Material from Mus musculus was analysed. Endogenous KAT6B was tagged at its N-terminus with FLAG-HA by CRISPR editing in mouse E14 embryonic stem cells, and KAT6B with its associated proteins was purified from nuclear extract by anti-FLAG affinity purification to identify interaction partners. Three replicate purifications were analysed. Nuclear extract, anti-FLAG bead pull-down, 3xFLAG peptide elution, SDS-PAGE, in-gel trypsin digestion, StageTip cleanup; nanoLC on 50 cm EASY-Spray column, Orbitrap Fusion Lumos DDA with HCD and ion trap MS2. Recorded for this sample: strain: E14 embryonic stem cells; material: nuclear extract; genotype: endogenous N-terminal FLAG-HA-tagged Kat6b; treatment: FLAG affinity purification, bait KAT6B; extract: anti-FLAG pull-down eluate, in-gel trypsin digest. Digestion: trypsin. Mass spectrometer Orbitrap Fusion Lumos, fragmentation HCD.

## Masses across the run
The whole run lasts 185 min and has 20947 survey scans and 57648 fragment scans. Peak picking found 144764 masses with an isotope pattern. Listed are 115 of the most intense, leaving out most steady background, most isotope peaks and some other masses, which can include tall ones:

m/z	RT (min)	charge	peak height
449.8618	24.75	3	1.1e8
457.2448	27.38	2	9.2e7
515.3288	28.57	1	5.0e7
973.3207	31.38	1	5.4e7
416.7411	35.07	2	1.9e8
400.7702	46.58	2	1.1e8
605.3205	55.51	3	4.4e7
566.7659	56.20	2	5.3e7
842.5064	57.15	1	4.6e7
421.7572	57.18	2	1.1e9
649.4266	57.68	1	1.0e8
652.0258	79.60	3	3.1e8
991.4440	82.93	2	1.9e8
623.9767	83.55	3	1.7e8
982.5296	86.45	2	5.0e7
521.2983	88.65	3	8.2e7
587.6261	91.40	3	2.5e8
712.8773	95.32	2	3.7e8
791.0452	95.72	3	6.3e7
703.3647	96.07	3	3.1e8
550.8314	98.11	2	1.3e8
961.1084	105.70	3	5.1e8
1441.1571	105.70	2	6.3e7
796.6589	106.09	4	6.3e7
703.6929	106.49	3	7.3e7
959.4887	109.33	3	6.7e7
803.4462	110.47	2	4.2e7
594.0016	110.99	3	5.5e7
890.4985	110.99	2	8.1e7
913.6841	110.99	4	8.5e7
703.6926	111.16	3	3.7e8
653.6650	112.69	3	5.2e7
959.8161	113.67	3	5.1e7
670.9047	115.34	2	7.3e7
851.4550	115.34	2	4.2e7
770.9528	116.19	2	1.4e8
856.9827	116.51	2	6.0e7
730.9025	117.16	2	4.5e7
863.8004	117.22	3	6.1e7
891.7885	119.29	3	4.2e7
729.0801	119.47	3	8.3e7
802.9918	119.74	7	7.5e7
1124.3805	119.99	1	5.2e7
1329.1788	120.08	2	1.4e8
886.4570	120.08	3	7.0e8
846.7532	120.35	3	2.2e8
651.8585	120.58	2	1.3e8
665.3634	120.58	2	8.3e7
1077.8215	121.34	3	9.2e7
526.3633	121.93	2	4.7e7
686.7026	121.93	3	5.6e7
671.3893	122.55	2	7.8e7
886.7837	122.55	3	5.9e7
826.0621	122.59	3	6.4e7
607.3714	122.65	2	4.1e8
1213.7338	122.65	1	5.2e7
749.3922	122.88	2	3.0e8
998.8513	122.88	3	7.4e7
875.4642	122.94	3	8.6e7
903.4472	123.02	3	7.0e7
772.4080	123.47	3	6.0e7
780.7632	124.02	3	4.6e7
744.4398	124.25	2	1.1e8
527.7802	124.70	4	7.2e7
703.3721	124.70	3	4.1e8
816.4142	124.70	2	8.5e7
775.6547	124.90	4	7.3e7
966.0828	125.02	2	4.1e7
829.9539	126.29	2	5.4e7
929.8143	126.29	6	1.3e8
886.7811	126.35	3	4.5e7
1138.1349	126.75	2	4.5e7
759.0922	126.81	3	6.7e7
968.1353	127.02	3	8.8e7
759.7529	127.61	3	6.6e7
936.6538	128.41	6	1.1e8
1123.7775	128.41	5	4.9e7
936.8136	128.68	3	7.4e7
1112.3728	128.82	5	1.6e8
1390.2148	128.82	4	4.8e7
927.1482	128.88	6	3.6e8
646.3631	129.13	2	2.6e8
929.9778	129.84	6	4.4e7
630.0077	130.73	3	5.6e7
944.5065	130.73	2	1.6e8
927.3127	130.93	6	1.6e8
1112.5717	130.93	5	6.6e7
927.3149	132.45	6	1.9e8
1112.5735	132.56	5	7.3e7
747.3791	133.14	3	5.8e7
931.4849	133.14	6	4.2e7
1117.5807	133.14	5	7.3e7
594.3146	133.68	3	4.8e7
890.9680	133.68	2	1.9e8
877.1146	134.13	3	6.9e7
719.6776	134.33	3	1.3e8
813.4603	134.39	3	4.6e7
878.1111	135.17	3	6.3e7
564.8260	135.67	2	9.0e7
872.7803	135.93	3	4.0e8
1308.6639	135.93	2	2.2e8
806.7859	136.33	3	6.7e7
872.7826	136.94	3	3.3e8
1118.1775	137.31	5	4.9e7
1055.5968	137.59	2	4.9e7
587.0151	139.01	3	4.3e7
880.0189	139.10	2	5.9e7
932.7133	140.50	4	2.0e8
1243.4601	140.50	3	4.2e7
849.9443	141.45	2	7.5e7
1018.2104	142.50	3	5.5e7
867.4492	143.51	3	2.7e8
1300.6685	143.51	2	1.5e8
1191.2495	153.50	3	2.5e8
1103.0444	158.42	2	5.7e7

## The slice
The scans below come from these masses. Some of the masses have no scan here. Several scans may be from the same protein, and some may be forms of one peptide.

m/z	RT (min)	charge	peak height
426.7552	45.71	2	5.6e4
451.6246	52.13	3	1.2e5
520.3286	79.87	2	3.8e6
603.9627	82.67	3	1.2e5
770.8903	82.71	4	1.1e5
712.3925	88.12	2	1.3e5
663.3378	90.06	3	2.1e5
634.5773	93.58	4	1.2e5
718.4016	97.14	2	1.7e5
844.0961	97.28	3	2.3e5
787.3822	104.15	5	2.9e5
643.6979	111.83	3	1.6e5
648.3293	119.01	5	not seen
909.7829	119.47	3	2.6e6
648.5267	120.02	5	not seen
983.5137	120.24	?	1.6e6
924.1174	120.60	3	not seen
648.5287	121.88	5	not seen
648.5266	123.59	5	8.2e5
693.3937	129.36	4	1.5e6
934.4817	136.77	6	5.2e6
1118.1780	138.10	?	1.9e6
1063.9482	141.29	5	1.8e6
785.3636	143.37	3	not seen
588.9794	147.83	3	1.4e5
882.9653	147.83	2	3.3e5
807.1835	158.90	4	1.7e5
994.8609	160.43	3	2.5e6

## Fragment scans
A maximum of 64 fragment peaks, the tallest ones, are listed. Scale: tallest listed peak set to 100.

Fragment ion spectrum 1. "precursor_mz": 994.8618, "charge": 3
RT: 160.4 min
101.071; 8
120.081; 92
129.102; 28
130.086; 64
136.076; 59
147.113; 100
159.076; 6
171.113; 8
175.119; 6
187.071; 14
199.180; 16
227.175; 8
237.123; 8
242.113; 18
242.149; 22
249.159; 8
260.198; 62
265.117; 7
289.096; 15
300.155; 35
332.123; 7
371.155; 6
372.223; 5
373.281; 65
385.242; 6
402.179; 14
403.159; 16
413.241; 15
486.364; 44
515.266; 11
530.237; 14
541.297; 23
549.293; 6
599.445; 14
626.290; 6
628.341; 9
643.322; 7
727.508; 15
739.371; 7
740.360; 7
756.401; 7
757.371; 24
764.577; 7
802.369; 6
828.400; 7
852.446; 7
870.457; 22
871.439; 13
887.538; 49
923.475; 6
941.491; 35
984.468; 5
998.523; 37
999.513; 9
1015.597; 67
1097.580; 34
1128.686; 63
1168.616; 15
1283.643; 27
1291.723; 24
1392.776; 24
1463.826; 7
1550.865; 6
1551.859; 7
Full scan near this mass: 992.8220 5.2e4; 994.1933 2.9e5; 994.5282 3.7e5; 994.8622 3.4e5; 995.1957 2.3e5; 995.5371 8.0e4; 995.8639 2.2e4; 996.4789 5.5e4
Leading candidate: LGELQSELAGVADFSATYLQC(cam)QLLLIK isolated at M+2 - 0.99
Source protein: Integrator complex subunit 4 (Ints4, Q8CIM8)
Fragment ions: 147.113 -> y1, 120.081 -> immonium F, 1015.597 -> y8, 373.281 -> y3, 130.086 -> y1-17, 1128.686 -> y9, 260.198 -> y2, 136.076 -> immonium Y, 887.538 -> y7, 486.364 -> y4, 998.523 -> b10, 941.491 -> b9, 300.155 -> b3, 1097.580 -> b11, 129.102 -> y1-18, 1283.643 -> b13, 1392.776 -> y11, 757.371 -> b7, 541.297 -> b5, 870.457 -> b8, 242.149 -> internal LQ, 199.180 -> internal LL-28, 289.096 -> internal QC(cam), 1168.616 -> b12, 727.508 -> y6, 413.241 -> b4, 599.445 -> y5, 187.071 -> internal GE, 402.179 -> internal LQC(cam), 530.237 -> internal LQC(cam)Q, 515.266 -> internal C(cam)QLL, 171.113 -> b2, 227.175 -> internal LL, 101.071 -> immonium Q, 237.123 -> internal TY-28, 1551.859 -> y13 isotope, 265.117 -> internal TY, 852.446 -> b8-18, 739.371 -> b7-18, 1463.826 -> y12, 923.475 -> b9-18, 385.242 -> a4, 159.076 -> internal SA, 1550.865 -> y13

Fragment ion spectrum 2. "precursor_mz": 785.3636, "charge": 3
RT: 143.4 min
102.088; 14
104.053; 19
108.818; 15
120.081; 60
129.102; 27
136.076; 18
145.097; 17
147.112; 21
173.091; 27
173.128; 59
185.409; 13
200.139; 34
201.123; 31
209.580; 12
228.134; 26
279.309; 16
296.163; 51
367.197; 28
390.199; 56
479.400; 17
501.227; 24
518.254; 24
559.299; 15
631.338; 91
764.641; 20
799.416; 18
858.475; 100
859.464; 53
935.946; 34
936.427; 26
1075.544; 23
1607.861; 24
Leading candidate: TAGFSPDC(cam)IMDDAINILQNEK isolated at M+2 - 0.75 / TAGFSPDC(cam)IMDDAIN(deam)ILQNEK isolated at M+1 - 0.15
Source protein: Integrator complex subunit 4 (Ints4, Q8CIM8)
Fragment ions for the first candidate: 858.475 -> y7, 631.338 -> y5, 120.081 -> immonium F, 390.199 -> y3, 200.139 -> internal IN-28, 935.946 -> y16-18^2+, 173.091 -> b2, 129.102 -> y1-18, 936.427 -> y16-17^2+, 228.134 -> internal IN, 501.227 -> y4-17, 518.254 -> y4, 147.112 -> y1, 104.053 -> immonium M, 145.097 -> a2

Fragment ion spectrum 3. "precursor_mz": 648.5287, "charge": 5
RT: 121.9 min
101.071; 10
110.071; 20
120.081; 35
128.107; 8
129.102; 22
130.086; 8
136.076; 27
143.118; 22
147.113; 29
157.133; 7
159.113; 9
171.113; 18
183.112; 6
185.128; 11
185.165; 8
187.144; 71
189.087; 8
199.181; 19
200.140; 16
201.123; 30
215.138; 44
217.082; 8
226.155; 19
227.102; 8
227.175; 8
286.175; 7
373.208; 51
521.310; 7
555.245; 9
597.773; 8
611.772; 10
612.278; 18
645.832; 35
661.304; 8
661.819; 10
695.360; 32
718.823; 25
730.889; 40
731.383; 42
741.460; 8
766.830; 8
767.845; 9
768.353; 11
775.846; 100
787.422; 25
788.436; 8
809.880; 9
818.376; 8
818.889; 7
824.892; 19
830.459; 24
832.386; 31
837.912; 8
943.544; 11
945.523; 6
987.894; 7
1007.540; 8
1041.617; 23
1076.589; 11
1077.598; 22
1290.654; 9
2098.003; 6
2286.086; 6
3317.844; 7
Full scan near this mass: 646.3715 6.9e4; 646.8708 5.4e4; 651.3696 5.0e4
Leading candidate: IGHTGM(ox)ETEHIVDNILAVSEMLSEKLPEK isolated at M+2 - 0.98
Source protein: Ribosomal L1 domain-containing protein 1 (Rsl1d1, Q8BVY0)
Fragment ions: 775.846 -> b14^2+, 373.208 -> y3, 730.889 -> y13^2+, 645.832 -> y11^2+, 695.360 -> y12^2+, 832.386 -> b15^2+, 201.123 -> internal LS, 147.113 -> y1, 718.823 -> b13^2+, 787.422 -> y14^2+, 830.459 -> y7, 143.118 -> a2, 129.102 -> y1-18, 110.071 -> immonium H, 199.181 -> internal IL-28, 612.278 -> b11^2+ isotope, 171.113 -> b2, 185.128 -> internal LA, 943.544 -> y8, 611.772 -> b11^2+, 1290.654 -> y11, 555.245 -> b10^2+, 227.175 -> internal IL, 217.082 -> internal SE, 661.304 -> b12^2+, 227.102 -> internal PE, 130.086 -> y1-17, 766.830 -> b14-18^2+, 189.087 -> internal SE-28, 157.133 -> internal LA-28, 183.112 -> internal LS-18

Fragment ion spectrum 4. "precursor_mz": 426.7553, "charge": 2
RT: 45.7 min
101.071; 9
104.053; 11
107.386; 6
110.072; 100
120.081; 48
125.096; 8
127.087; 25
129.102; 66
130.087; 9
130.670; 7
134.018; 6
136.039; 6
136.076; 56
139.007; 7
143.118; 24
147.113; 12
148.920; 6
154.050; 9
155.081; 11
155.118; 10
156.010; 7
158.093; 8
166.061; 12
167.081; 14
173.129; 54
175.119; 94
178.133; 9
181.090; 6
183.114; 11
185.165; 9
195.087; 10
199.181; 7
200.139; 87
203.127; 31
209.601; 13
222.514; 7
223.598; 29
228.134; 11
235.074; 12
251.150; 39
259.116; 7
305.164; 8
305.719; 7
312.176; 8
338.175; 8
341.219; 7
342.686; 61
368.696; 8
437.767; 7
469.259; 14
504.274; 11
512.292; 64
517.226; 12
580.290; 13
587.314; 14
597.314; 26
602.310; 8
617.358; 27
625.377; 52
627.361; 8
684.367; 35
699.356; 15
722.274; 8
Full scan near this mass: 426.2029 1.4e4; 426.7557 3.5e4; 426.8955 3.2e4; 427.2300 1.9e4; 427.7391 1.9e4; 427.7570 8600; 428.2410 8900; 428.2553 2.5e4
Leading candidate: NLISHLR - 0.60
Fragment ions: 110.072 -> immonium H, 175.119 -> y1, 200.139 -> a2, 512.292 -> y4, 625.377 -> y5, 228.134 -> b2, 158.093 -> y1-17, 341.219 -> b3

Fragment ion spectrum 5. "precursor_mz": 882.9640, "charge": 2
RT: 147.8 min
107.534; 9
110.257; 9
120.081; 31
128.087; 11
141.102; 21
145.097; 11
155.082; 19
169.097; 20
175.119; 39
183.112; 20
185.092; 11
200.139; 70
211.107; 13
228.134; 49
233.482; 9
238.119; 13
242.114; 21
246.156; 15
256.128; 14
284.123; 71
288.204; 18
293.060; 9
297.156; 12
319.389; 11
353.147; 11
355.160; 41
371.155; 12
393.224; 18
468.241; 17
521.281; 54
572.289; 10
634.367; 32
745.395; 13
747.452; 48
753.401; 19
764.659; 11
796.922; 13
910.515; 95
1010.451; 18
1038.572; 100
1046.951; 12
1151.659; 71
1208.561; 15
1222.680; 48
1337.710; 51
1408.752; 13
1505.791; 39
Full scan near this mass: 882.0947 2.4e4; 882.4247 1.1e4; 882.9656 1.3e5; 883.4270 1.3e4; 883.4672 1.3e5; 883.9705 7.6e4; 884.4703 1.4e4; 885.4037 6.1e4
Leading candidate: ATSPADALQYLLQFAR - 0.99
Source protein: Integrator complex subunit 4 (Ints4, Q8CIM8)
Fragment ions: 1038.572 -> y8, 910.515 -> y7, 284.123 -> internal PAD, 1151.659 -> y9, 521.281 -> y4, 1337.710 -> y11, 1222.680 -> y10, 747.452 -> y6, 355.160 -> internal PADA, 1505.791 -> y13, 175.119 -> y1, 634.367 -> y5, 120.081 -> immonium F, 141.102 -> internal PA-28, 242.114 -> b3-18, 169.097 -> internal PA, 753.401 -> y13^2+, 155.082 -> b2-18, 393.224 -> y3, 468.241 -> internal PADAL, 246.156 -> y2, 256.128 -> internal SPA, 796.922 -> y14^2+, 238.119 -> internal SPA-18, 1408.752 -> y12, 371.155 -> internal SPAD, 185.092 -> internal SP, 145.097 -> a2

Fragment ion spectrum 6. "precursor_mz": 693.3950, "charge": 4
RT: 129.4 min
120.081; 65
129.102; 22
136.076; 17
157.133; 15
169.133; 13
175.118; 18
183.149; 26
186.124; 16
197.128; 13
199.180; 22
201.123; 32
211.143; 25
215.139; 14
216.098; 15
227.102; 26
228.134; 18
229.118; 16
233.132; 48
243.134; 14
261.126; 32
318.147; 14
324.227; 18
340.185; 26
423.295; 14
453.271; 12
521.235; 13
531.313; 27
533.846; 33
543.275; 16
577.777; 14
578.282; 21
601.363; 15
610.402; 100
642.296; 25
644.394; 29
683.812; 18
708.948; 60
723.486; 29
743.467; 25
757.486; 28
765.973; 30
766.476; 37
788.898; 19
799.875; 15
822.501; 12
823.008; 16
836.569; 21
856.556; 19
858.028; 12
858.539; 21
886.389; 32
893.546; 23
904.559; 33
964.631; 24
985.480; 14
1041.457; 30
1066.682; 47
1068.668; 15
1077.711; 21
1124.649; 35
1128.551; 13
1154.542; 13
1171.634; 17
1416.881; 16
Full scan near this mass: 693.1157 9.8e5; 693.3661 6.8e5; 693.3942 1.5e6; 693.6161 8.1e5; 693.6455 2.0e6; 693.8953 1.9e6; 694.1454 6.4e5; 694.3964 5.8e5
Leading candidate: GKEIDIDDVAAINPELLQLLPLRPK - 0.99
Source protein: Kinesin-like protein KIF2C (Kif2c, Q922S8)
Fragment ions: 610.402 -> y5, 708.948 -> y12^2+, 766.476 -> y13^2+ isotope, 765.973 -> y13^2+, 723.486 -> y6, 340.185 -> internal PEL, 964.631 -> y8, 893.546 -> y16^2+, 129.102 -> y1-18, 836.569 -> y7, 1077.711 -> y9, 324.227 -> internal LLP, 186.124 -> b2, 1416.881 -> y12, 543.275 -> b5, 985.480 -> b9, 453.271 -> internal PELL, 858.028 -> y15^2+

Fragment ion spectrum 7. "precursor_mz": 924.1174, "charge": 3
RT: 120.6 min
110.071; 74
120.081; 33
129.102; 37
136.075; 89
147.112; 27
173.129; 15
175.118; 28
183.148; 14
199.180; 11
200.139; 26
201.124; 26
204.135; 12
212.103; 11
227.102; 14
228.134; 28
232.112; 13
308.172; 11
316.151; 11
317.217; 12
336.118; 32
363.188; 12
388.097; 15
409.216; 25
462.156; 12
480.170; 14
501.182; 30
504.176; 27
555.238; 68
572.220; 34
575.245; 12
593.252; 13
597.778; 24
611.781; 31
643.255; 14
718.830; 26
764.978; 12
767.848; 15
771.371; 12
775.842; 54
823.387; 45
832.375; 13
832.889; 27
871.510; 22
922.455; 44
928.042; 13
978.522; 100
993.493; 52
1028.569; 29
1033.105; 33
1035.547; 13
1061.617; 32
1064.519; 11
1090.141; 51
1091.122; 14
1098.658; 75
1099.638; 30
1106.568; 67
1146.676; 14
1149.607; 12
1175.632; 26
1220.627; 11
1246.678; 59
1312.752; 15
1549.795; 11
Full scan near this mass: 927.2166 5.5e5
Leading candidate: IGHTGM(ox)ETEHIVDNILAVSEMLSEK isolated at M+1 - 0.95
Source protein: Ribosomal L1 domain-containing protein 1 (Rsl1d1, Q8BVY0)
Fragment ions: 110.071 -> immonium H, 555.238 -> b10^2+, 1106.568 -> y10, 775.842 -> b14^2+, 993.493 -> y9, 823.387 -> y7, 922.455 -> y8, 129.102 -> y1-18, 611.781 -> b11^2+, 147.112 -> y1, 718.830 -> b13^2+, 409.216 -> b4, 363.188 -> y3, 308.172 -> b3, 316.151 -> internal VSE

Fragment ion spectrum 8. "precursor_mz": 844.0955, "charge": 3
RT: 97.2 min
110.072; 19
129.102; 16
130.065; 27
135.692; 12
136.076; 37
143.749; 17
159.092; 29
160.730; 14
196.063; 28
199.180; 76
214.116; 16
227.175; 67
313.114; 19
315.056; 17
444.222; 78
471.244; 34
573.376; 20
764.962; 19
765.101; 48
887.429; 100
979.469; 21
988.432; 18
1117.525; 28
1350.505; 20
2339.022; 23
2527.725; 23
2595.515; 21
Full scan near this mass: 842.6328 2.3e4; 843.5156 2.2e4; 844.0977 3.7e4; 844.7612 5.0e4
Leading candidate: LLTQVYLSHTAWTEPC(cam)QVEVR - 0.60
Source protein: Integrator complex subunit 4 (Ints4, Q8CIM8), if the peptide is right
Fragment ions: 887.429 -> y7, 444.222 -> y7^2+, 199.180 -> a2, 227.175 -> b2, 136.076 -> immonium Y, 159.092 -> immonium W, 1117.525 -> y9, 979.469 -> y16-18^2+, 110.072 -> immonium H

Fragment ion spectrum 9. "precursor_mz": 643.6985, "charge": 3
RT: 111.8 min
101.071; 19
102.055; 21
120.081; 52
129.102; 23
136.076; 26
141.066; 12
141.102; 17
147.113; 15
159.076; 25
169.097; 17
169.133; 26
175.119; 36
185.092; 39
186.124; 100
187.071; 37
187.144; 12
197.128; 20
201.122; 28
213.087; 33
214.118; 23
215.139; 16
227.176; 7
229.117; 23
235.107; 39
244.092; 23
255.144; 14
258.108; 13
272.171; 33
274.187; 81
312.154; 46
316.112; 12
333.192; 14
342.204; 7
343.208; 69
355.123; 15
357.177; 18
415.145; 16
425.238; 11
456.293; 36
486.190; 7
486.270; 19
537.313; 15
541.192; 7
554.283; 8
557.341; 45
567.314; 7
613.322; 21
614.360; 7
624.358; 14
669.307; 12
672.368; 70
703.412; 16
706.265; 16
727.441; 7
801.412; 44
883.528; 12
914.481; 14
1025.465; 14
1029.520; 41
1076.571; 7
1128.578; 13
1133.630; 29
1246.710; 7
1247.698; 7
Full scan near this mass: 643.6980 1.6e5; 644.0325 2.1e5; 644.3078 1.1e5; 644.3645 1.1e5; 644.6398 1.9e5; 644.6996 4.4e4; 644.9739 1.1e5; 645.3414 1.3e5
Leading candidate: NVQDLLISYGVLKPDVR - 0.99
Source protein: PMS1 homolog 1, mismatch repair system component (Pms1, Q8K119)
Fragment ions: 186.124 -> a2, 274.187 -> y2, 312.154 -> internal PDV, 1029.520 -> b9-17, 175.119 -> y1, 1133.630 -> y10, 136.076 -> immonium Y, 214.118 -> b2, 101.071 -> immonium Q, 486.270 -> y4, 357.177 -> internal QDL, 883.528 -> y8, 614.360 -> y5, 727.441 -> y6, 1246.710 -> y11, 567.314 -> y10^2+, 342.204 -> internal DLL
Probably co-isolated: GEEQDFPVDLEDTIAPR, charge 3, m/z 644.31; its peaks: 187.071 -> b2, 272.171 -> y2, 316.112 -> b3, 343.208 -> y3, 456.293 -> y4, 557.341 -> y5, 672.368 -> y6, 706.265 -> b6, 801.412 -> y7

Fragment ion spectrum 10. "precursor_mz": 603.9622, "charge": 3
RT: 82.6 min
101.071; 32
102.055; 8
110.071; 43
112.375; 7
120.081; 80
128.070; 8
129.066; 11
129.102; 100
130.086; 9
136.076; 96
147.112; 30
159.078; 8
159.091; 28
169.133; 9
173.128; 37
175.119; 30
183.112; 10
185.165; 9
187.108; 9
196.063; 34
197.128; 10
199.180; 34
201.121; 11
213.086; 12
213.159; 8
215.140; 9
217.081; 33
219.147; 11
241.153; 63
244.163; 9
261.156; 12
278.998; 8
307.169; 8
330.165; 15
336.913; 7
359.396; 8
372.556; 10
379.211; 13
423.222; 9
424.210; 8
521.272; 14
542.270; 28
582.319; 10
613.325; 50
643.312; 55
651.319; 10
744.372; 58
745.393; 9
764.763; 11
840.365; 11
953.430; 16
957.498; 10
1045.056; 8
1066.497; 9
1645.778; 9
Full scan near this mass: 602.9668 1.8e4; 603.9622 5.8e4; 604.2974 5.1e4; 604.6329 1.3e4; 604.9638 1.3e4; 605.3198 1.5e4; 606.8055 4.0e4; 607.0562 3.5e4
Leading candidate: ISSHEDLGNLTTYGFR - 0.90
Source protein: PMS1 homolog 1, mismatch repair system component (Pms1, Q8K119)
Fragment ions: 136.076 -> immonium Y, 120.081 -> immonium F, 744.372 -> y6, 643.312 -> y5, 110.071 -> immonium H, 173.128 -> a2, 175.119 -> y1, 542.270 -> y4, 953.430 -> b9, 379.211 -> y3, 201.121 -> b2, 183.112 -> b2-18, 197.128 -> internal LT-18, 1066.497 -> b10, 215.140 -> internal LT, 102.055 -> immonium E

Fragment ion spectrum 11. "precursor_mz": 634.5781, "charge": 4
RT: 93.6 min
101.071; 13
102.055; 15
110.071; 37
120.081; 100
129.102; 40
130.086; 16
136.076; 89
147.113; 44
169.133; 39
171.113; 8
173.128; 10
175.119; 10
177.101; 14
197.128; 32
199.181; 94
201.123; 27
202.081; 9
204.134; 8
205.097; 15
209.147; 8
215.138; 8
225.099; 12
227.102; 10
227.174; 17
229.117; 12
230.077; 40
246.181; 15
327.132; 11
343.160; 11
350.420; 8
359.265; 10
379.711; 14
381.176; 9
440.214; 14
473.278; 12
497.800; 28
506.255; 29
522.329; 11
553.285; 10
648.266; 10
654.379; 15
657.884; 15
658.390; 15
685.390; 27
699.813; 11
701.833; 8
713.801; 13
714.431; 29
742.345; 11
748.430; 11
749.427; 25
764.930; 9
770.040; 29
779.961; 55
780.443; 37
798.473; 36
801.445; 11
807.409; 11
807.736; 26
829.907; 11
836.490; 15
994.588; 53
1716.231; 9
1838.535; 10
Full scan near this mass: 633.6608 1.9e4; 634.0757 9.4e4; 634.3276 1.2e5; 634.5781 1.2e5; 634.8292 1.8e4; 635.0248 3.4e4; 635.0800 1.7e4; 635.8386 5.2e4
Leading candidate: ILDESHSVDKDNGEPVIYYLVK isolated at M+2 - 0.85 / ILDESHSVDKDN(deam)GEPVIYYLVK isolated at M+1 - 0.05
Source protein: Chromodomain-helicase-DNA-binding protein 8 (Chd8, Q09XV5)
Fragment ions for the first candidate: 199.181 -> a2, 136.076 -> immonium Y, 994.588 -> y8, 147.113 -> y1, 129.102 -> y1-18, 110.071 -> immonium H, 798.473 -> y6, 497.800 -> y8^2+, 685.390 -> y5, 807.736 -> y21^3+ isotope, 227.174 -> b2, 130.086 -> y1-17, 102.055 -> immonium E, 246.181 -> y2, 440.214 -> internal IYY, 473.278 -> internal PVIY, 522.329 -> y4, 807.409 -> y21^3+, 359.265 -> y3

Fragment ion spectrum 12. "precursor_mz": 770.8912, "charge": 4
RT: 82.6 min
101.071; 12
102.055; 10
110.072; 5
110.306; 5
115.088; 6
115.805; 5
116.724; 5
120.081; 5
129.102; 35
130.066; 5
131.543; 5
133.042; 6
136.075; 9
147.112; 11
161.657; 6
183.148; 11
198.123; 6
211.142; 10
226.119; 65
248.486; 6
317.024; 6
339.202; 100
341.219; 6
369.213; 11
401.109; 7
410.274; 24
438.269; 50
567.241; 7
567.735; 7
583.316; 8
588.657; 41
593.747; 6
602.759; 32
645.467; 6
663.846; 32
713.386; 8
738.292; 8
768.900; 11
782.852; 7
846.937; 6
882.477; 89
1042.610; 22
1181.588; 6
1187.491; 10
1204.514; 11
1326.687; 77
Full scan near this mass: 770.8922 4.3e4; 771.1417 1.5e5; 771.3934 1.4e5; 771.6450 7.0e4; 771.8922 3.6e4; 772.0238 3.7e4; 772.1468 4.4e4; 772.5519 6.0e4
Leading candidate: QKVTEEC(cam)EEAIPQLVPIGETPDKENVK - 0.60
Source protein: Ribosomal L1 domain-containing protein 1 (Rsl1d1, Q8BVY0), if the peptide is right
Fragment ions: 339.202 -> b3-17, 882.477 -> y16^2+, 1326.687 -> y12, 226.119 -> internal PQ, 438.269 -> internal PQLV, 588.657 -> y16^3+, 129.102 -> y1-18, 663.846 -> y12^2+, 602.759 -> b10^2+, 101.071 -> a1, 147.112 -> y1, 183.148 -> internal IP-28, 1204.514 -> b10, 1187.491 -> b10-17, 211.142 -> internal IP, 102.055 -> immonium E, 713.386 -> y13^2+, 567.241 -> b9^2+, 198.123 -> internal PQ-28, 341.219 -> internal QLV, 133.042 -> immonium C(cam)

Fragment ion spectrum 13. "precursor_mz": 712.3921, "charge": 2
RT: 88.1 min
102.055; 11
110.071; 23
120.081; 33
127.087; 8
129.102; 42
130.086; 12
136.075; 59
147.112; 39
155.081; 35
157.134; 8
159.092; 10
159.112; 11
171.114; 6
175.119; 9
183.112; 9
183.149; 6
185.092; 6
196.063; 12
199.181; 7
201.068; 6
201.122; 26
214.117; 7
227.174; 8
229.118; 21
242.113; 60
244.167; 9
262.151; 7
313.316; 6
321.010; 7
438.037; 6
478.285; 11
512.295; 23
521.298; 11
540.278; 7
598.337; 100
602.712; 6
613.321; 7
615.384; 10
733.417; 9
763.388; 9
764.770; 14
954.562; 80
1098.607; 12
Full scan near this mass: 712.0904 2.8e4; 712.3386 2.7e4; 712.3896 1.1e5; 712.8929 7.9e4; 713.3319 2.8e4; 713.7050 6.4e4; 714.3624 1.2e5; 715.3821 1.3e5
Leading candidate: LDPGSPELQQVLK - 0.95
Source protein: Fatty acid synthase (Fasn, P19096)
Fragment ions: 598.337 -> y11^2+, 954.562 -> y8, 242.113 -> internal PGS, 129.102 -> y1-18, 147.112 -> y1, 155.081 -> internal PG, 201.122 -> a2, 512.295 -> y9-18^2+, 229.118 -> b2, 1098.607 -> y10, 130.086 -> y1-17, 102.055 -> immonium E, 521.298 -> y9^2+, 615.384 -> y5, 127.087 -> internal PG-28, 185.092 -> internal SP

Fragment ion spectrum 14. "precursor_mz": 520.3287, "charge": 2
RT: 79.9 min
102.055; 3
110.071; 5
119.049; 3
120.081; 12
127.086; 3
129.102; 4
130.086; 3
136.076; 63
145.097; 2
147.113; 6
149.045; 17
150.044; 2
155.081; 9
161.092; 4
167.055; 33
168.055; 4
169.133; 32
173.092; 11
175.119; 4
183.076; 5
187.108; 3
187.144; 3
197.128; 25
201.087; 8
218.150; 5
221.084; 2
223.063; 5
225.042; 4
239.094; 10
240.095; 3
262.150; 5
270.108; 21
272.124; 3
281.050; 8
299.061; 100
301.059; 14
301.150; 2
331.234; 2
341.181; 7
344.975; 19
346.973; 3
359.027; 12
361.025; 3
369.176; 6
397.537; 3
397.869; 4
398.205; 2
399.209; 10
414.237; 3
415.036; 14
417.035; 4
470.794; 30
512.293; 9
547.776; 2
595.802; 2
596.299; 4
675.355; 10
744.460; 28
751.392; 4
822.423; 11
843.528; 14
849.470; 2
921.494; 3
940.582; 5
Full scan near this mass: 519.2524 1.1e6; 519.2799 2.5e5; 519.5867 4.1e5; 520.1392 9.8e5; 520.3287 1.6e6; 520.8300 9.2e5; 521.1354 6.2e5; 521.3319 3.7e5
Leading candidate: VPVSVNLLAK - 0.99
Source protein: Ribosomal L1 domain-containing protein 1 (Rsl1d1, Q8BVY0)
Fragment ions: 169.133 -> a2, 470.794 -> y9^2+, 744.460 -> y7, 197.128 -> b2, 843.528 -> y8, 147.113 -> y1, 940.582 -> y9, 218.150 -> y2, 129.102 -> y1-18, 414.237 -> internal SVNL, 130.086 -> y1-17, 331.234 -> y3, 301.150 -> internal SVN

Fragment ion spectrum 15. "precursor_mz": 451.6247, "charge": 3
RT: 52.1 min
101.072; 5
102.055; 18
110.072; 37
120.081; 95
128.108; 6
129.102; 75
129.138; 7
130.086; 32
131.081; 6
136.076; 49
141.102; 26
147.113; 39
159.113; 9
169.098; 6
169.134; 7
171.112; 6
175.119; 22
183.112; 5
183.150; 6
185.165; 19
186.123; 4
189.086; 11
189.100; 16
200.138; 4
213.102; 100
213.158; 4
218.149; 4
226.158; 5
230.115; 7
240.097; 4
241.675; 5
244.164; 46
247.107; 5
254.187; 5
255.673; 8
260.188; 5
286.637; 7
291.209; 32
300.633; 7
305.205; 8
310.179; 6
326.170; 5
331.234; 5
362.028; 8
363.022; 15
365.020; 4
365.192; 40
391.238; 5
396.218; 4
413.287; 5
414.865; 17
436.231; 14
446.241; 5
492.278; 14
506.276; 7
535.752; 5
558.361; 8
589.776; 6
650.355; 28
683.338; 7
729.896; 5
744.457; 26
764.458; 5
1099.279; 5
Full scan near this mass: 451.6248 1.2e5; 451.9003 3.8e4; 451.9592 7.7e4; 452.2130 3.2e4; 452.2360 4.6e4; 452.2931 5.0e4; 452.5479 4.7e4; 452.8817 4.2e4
Leading candidate: K(cam)KVPVSVNLLAK - 0.35
Source protein: Ribosomal L1 domain-containing protein 1 (Rsl1d1, Q8BVY0), if the peptide is right
Fragment ions: 129.102 -> y1-18, 147.113 -> y1, 130.086 -> y1-17, 744.457 -> y7, 558.361 -> y5, 255.673 -> b4^2+, 305.205 -> b5^2+, 413.287 -> b3, 331.234 -> y3, 200.138 -> y2-18, 218.149 -> y2

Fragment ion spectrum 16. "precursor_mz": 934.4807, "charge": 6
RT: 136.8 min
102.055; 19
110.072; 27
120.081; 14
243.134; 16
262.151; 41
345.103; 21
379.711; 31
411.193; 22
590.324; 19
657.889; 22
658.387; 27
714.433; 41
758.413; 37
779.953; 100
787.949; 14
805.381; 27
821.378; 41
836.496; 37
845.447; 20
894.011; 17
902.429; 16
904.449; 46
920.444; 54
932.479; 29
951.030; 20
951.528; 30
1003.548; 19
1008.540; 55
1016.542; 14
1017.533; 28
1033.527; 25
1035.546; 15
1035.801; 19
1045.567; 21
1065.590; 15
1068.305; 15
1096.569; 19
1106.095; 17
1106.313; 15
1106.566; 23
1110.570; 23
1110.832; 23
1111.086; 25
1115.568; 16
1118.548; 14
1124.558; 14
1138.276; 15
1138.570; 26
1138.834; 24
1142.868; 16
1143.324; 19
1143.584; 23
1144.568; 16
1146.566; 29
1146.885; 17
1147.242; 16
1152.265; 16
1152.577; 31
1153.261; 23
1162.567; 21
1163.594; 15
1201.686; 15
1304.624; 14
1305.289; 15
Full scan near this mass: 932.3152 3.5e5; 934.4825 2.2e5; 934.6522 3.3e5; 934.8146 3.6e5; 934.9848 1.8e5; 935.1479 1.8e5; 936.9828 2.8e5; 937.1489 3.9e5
Leading candidate: unassigned

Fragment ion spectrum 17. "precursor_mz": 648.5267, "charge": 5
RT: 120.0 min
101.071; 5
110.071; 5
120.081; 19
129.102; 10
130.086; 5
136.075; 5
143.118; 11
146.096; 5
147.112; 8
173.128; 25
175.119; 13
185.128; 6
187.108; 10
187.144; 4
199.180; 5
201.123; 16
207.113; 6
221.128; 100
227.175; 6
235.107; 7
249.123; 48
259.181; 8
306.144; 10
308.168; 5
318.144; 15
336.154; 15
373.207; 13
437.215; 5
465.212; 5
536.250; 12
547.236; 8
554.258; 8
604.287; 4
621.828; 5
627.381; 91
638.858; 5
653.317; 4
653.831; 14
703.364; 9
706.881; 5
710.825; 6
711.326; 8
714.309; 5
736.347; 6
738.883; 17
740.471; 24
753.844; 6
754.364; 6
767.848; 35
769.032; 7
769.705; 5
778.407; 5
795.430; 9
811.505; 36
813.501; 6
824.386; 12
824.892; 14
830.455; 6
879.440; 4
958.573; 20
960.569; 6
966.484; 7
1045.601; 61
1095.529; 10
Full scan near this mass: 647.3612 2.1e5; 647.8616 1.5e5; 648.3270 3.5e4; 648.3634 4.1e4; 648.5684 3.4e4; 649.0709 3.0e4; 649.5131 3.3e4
Leading candidate: IGHTGMETEHIVDNILAVSEM(ox)LSEKLPEK isolated at M+2 - 0.80 / IGHTGMETEHIVDN(deam)ILAVSEM(ox)LSEKLPEK isolated at M+1 - 0.10
Source protein: Ribosomal L1 domain-containing protein 1 (Rsl1d1, Q8BVY0)
Fragment ions for the first candidate: 767.848 -> b14^2+, 738.883 -> y13^2+, 653.831 -> y11^2+, 824.892 -> b15^2+ isotope, 373.207 -> y3, 824.386 -> b15^2+, 143.118 -> a2, 187.108 -> y3^2+, 129.102 -> y1-18, 795.430 -> y14^2+, 703.364 -> y12^2+, 711.326 -> b13^2+ isotope, 547.236 -> b10^2+, 147.112 -> y1, 966.484 -> y17^2+, 830.455 -> y7, 710.825 -> b13^2+, 308.168 -> b3, 110.071 -> immonium H, 130.086 -> y1-17, 621.828 -> y11-64^2+, 706.881 -> y13-64^2+, 653.317 -> b12^2+

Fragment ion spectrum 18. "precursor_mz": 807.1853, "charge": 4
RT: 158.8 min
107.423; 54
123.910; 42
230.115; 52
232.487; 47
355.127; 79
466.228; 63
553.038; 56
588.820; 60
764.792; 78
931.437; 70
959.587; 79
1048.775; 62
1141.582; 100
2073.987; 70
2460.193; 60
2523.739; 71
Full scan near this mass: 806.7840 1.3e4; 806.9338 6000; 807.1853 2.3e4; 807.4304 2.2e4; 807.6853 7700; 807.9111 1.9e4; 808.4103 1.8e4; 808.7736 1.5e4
Leading candidate: SAAVQLIWVVSQLYPESIVPIPSSNEEIR isolated at M+1 - 0.60
Source protein: Integrator complex subunit 4 (Ints4, Q8CIM8), if the peptide is right
Fragment ions: 1141.582 -> y10, 931.437 -> y8, 466.228 -> y8^2+, 230.115 -> b3

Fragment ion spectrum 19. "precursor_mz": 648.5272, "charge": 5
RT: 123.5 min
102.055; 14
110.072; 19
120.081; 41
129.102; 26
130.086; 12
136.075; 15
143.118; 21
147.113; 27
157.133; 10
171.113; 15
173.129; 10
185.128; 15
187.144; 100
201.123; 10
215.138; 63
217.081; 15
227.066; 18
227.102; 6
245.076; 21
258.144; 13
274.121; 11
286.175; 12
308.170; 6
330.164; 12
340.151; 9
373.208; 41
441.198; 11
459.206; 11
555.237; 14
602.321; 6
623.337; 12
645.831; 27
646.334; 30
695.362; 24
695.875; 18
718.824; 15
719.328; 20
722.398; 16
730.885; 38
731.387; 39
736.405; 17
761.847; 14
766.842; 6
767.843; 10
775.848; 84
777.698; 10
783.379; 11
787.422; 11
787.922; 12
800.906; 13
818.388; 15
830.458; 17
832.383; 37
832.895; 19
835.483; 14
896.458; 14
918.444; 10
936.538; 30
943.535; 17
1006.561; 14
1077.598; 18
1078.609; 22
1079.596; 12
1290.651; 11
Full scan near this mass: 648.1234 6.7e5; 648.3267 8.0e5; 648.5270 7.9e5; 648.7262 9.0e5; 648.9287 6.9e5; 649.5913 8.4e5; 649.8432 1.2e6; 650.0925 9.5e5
Leading candidate: IGHTGM(ox)ETEHIVDNILAVSEMLSEKLPEK isolated at M+2 - 0.98
Source protein: Ribosomal L1 domain-containing protein 1 (Rsl1d1, Q8BVY0)
Fragment ions: 775.848 -> b14^2+, 373.208 -> y3, 731.387 -> y13^2+ isotope, 730.885 -> y13^2+, 832.383 -> b15^2+, 646.334 -> y11^2+ isotope, 147.113 -> y1, 645.831 -> y11^2+, 129.102 -> y1-18, 695.362 -> y12^2+, 143.118 -> a2, 719.328 -> b13^2+ isotope, 110.072 -> immonium H, 943.535 -> y8, 830.458 -> y7, 718.824 -> b13^2+, 171.113 -> b2, 102.055 -> immonium E, 555.237 -> b10^2+, 258.144 -> y2-18, 787.922 -> y14^2+ isotope, 130.086 -> y1-17, 330.164 -> internal LSE, 1290.651 -> y11, 787.422 -> y14^2+, 308.170 -> b3, 766.842 -> b14-18^2+, 602.321 -> y10^2+

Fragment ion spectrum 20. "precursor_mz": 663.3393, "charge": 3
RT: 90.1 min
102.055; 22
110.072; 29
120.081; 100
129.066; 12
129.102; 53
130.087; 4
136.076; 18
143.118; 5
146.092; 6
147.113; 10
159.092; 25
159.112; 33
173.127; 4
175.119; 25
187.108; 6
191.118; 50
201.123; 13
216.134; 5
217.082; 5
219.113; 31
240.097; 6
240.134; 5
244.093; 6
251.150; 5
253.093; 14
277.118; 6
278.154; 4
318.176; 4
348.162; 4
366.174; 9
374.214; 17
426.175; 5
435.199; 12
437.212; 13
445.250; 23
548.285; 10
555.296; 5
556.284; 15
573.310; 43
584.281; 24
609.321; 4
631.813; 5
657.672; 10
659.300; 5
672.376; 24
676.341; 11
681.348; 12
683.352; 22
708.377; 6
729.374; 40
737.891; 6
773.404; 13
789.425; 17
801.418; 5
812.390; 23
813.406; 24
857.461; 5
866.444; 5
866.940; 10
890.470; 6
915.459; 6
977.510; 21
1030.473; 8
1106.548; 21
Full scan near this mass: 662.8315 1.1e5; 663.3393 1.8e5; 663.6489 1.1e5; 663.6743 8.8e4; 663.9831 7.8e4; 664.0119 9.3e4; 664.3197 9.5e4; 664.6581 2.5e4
Leading candidate: QQWALVEFEKPVTC(cam)PR - 0.99
Source protein: Selenocysteine-specific elongation factor (Eefsec, Q9JHW4)
Fragment ions: 120.081 -> immonium F, 729.374 -> y6, 159.092 -> immonium W, 175.119 -> y1, 102.055 -> immonium E, 773.404 -> y13^2+, 681.348 -> y11^2+, 657.672 -> p-17^3+, 866.940 -> y14^2+ isotope, 240.097 -> b2-17, 737.891 -> y12^2+, 708.377 -> b6-18, 631.813 -> y10^2+, 857.461 -> y7, 426.175 -> b3-17, 866.444 -> y14^2+, 609.321 -> b5-18

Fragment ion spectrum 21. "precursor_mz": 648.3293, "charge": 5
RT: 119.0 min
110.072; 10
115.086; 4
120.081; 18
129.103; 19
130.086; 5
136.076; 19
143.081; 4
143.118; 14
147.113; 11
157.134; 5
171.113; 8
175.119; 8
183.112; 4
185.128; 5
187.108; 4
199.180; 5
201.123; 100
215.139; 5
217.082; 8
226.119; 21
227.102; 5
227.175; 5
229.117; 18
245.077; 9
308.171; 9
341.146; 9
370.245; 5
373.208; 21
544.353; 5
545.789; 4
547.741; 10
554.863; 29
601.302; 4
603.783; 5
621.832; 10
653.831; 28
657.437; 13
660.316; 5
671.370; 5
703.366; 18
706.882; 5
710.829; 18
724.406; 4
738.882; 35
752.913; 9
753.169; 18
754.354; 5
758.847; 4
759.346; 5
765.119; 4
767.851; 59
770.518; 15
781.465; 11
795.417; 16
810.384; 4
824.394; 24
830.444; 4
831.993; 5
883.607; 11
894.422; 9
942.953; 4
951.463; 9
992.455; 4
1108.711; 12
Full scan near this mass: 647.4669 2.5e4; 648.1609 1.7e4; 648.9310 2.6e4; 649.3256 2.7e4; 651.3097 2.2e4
Leading candidate: IGHTGMETEHIVDNILAVSEM(ox)LSEKLPEK isolated at M+1 - 0.90
Source protein: Ribosomal L1 domain-containing protein 1 (Rsl1d1, Q8BVY0)
Fragment ions: 767.851 -> b14^2+, 738.882 -> y13^2+, 653.831 -> y11^2+, 824.394 -> b15^2+, 373.208 -> y3, 129.103 -> y1-18, 703.366 -> y12^2+, 710.829 -> b13^2+, 143.118 -> a2, 147.113 -> y1, 110.072 -> immonium H, 621.832 -> y11-64^2+, 308.171 -> b3, 171.113 -> b2, 130.086 -> y1-17, 706.882 -> y13-64^2+, 603.783 -> b11^2+, 759.346 -> b14-18^2+ isotope, 671.370 -> y12-64^2+, 758.847 -> b14-18^2+, 187.108 -> y3^2+, 545.789 -> y9^2+

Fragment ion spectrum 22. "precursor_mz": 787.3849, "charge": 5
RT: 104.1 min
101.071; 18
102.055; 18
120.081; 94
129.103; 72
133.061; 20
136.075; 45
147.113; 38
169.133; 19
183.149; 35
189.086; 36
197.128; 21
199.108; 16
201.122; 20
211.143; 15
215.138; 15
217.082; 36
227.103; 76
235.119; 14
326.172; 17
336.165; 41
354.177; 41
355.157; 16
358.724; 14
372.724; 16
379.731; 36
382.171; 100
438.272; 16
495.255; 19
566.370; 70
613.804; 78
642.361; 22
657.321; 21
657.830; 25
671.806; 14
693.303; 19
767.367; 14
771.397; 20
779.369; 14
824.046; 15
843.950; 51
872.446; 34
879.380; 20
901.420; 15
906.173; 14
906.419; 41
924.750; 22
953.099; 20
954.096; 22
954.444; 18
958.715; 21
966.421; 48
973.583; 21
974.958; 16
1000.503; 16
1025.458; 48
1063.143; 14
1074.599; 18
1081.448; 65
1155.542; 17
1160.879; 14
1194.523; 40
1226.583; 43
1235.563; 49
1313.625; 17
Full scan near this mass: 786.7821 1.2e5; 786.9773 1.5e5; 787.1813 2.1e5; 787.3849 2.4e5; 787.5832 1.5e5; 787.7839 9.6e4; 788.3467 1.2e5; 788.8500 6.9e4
Leading candidate: VPLPHSILSESSDVC(cam)LFTKDEFDSPEQTEGFYKK isolated at M+3 - 0.90
Source protein: Ribosomal L1 domain-containing protein 1 (Rsl1d1, Q8BVY0)
Fragment ions: 120.081 -> immonium F, 613.804 -> y10^2+, 129.103 -> y1-18, 136.075 -> immonium Y, 1226.583 -> y10, 147.113 -> y1, 872.446 -> y7, 642.361 -> y5, 197.128 -> b2, 657.321 -> y11^2+, 953.099 -> y24^3+, 771.397 -> y6, 169.133 -> a2, 102.055 -> immonium E, 101.071 -> immonium Q, 1313.625 -> y11, 372.724 -> b7^2+, 1000.503 -> y8, 438.272 -> y3, 779.369 -> y13-18^2+

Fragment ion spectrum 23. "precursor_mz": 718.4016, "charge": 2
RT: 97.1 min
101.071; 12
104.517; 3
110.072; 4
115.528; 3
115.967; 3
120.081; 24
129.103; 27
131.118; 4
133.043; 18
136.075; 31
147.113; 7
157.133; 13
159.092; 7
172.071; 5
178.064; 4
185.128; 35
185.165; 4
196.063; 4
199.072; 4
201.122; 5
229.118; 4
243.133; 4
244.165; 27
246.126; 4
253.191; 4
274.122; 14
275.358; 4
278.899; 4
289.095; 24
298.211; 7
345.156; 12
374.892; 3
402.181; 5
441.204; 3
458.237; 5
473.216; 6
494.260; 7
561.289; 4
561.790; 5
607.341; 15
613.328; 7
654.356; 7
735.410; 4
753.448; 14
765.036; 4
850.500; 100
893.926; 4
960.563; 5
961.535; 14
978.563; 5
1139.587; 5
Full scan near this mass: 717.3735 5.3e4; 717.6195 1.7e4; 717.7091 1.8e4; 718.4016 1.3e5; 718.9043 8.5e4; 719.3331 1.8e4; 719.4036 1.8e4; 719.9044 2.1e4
Leading candidate: LALC(cam)QPPGLELPK - 0.99
Source protein: Chromodomain-helicase-DNA-binding protein 8 (Chd8, Q09XV5)
Fragment ions: 850.500 -> y8, 185.128 -> b2, 244.165 -> y2, 129.103 -> y1-18, 289.095 -> internal C(cam)Q, 133.043 -> immonium C(cam), 607.341 -> internal PPGLEL, 274.122 -> internal LC(cam), 753.448 -> y7, 961.535 -> y9-17, 157.133 -> a2, 345.156 -> internal ALC(cam), 101.071 -> immonium Q, 494.260 -> internal PPGLE, 147.113 -> y1, 298.211 -> b3, 473.216 -> internal ALC(cam)Q, 561.790 -> y10-17^2+ isotope, 458.237 -> b4, 402.181 -> internal LC(cam)Q, 978.563 -> y9, 243.133 -> internal LE, 561.289 -> y10-17^2+, 246.126 -> internal LC(cam)-28

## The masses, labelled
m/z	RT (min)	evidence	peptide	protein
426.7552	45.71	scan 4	NLISHLR (uncertain)	-
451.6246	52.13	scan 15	K(cam)KVPVSVNLLAK (only a guess)	Rsl1d1, if the peptide is right
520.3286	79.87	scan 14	VPVSVNLLAK	Rsl1d1
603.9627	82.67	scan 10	ISSHEDLGNLTTYGFR	Pms1
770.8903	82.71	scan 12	QKVTEEC(cam)EEAIPQLVPIGETPDKENVK (uncertain)	Rsl1d1, if the peptide is right
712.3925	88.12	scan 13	LDPGSPELQQVLK	Fasn
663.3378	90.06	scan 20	QQWALVEFEKPVTC(cam)PR	Eefsec
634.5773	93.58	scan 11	ILDESHSVDKDNGEPVIYYLVK isolated at M+2	Chd8
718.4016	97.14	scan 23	LALC(cam)QPPGLELPK	Chd8
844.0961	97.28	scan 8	LLTQVYLSHTAWTEPC(cam)QVEVR (uncertain)	Ints4, if the peptide is right
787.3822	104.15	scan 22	VPLPHSILSESSDVC(cam)LFTKDEFDSPEQTEGFYKK isolated at M+3	Rsl1d1
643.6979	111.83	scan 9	NVQDLLISYGVLKPDVR	Pms1
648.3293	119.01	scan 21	IGHTGMETEHIVDNILAVSEM(ox)LSEKLPEK isolated at M+1	Rsl1d1
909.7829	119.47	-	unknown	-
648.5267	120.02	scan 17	IGHTGMETEHIVDNILAVSEM(ox)LSEKLPEK isolated at M+2 (uncertain)	Rsl1d1
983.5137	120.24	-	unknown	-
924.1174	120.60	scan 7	IGHTGM(ox)ETEHIVDNILAVSEMLSEK isolated at M+1	Rsl1d1
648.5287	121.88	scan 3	IGHTGM(ox)ETEHIVDNILAVSEMLSEKLPEK isolated at M+2	Rsl1d1
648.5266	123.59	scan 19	IGHTGM(ox)ETEHIVDNILAVSEMLSEKLPEK isolated at M+2	Rsl1d1
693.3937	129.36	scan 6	GKEIDIDDVAAINPELLQLLPLRPK	Kif2c
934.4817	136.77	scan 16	unknown	-
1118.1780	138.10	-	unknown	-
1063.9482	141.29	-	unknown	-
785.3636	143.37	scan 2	TAGFSPDC(cam)IMDDAINILQNEK isolated at M+2 (uncertain)	Ints4
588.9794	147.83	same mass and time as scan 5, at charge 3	ATSPADALQYLLQFAR	Ints4
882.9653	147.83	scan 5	ATSPADALQYLLQFAR	Ints4
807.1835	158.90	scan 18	SAAVQLIWVVSQLYPESIVPIPSSNEEIR isolated at M+1 (uncertain)	Ints4, if the peptide is right
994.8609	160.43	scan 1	LGELQSELAGVADFSATYLQC(cam)QLLLIK isolated at M+2	Ints4

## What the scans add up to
- Scans 1, 2 and 5: 3 peptides of Integrator complex subunit 4 (Ints4, Q8CIM8). These scans cover residues 47-62, 103-123 and 647-673 of its 964 residues. Scans 8 and 18 may belong here too.
- Scans 3, 7, 14, 17, 19, 21 and 22: 4 peptides of Ribosomal L1 domain-containing protein 1 (Rsl1d1, Q8BVY0). These scans cover residues 82-115, 178-187 and 215-243 of its 452 residues. Scans 12 and 15 may belong here too.
- Scans 9 and 10: 2 peptides of PMS1 homolog 1, mismatch repair system component (Pms1, Q8K119). These scans cover residues 78-93 and 171-187 of its 917 residues.
- Scans 11 and 23: 2 peptides of Chromodomain-helicase-DNA-binding protein 8 (Chd8, Q09XV5). These scans cover residues 731-752 and 1912-1924 of its 2582 residues.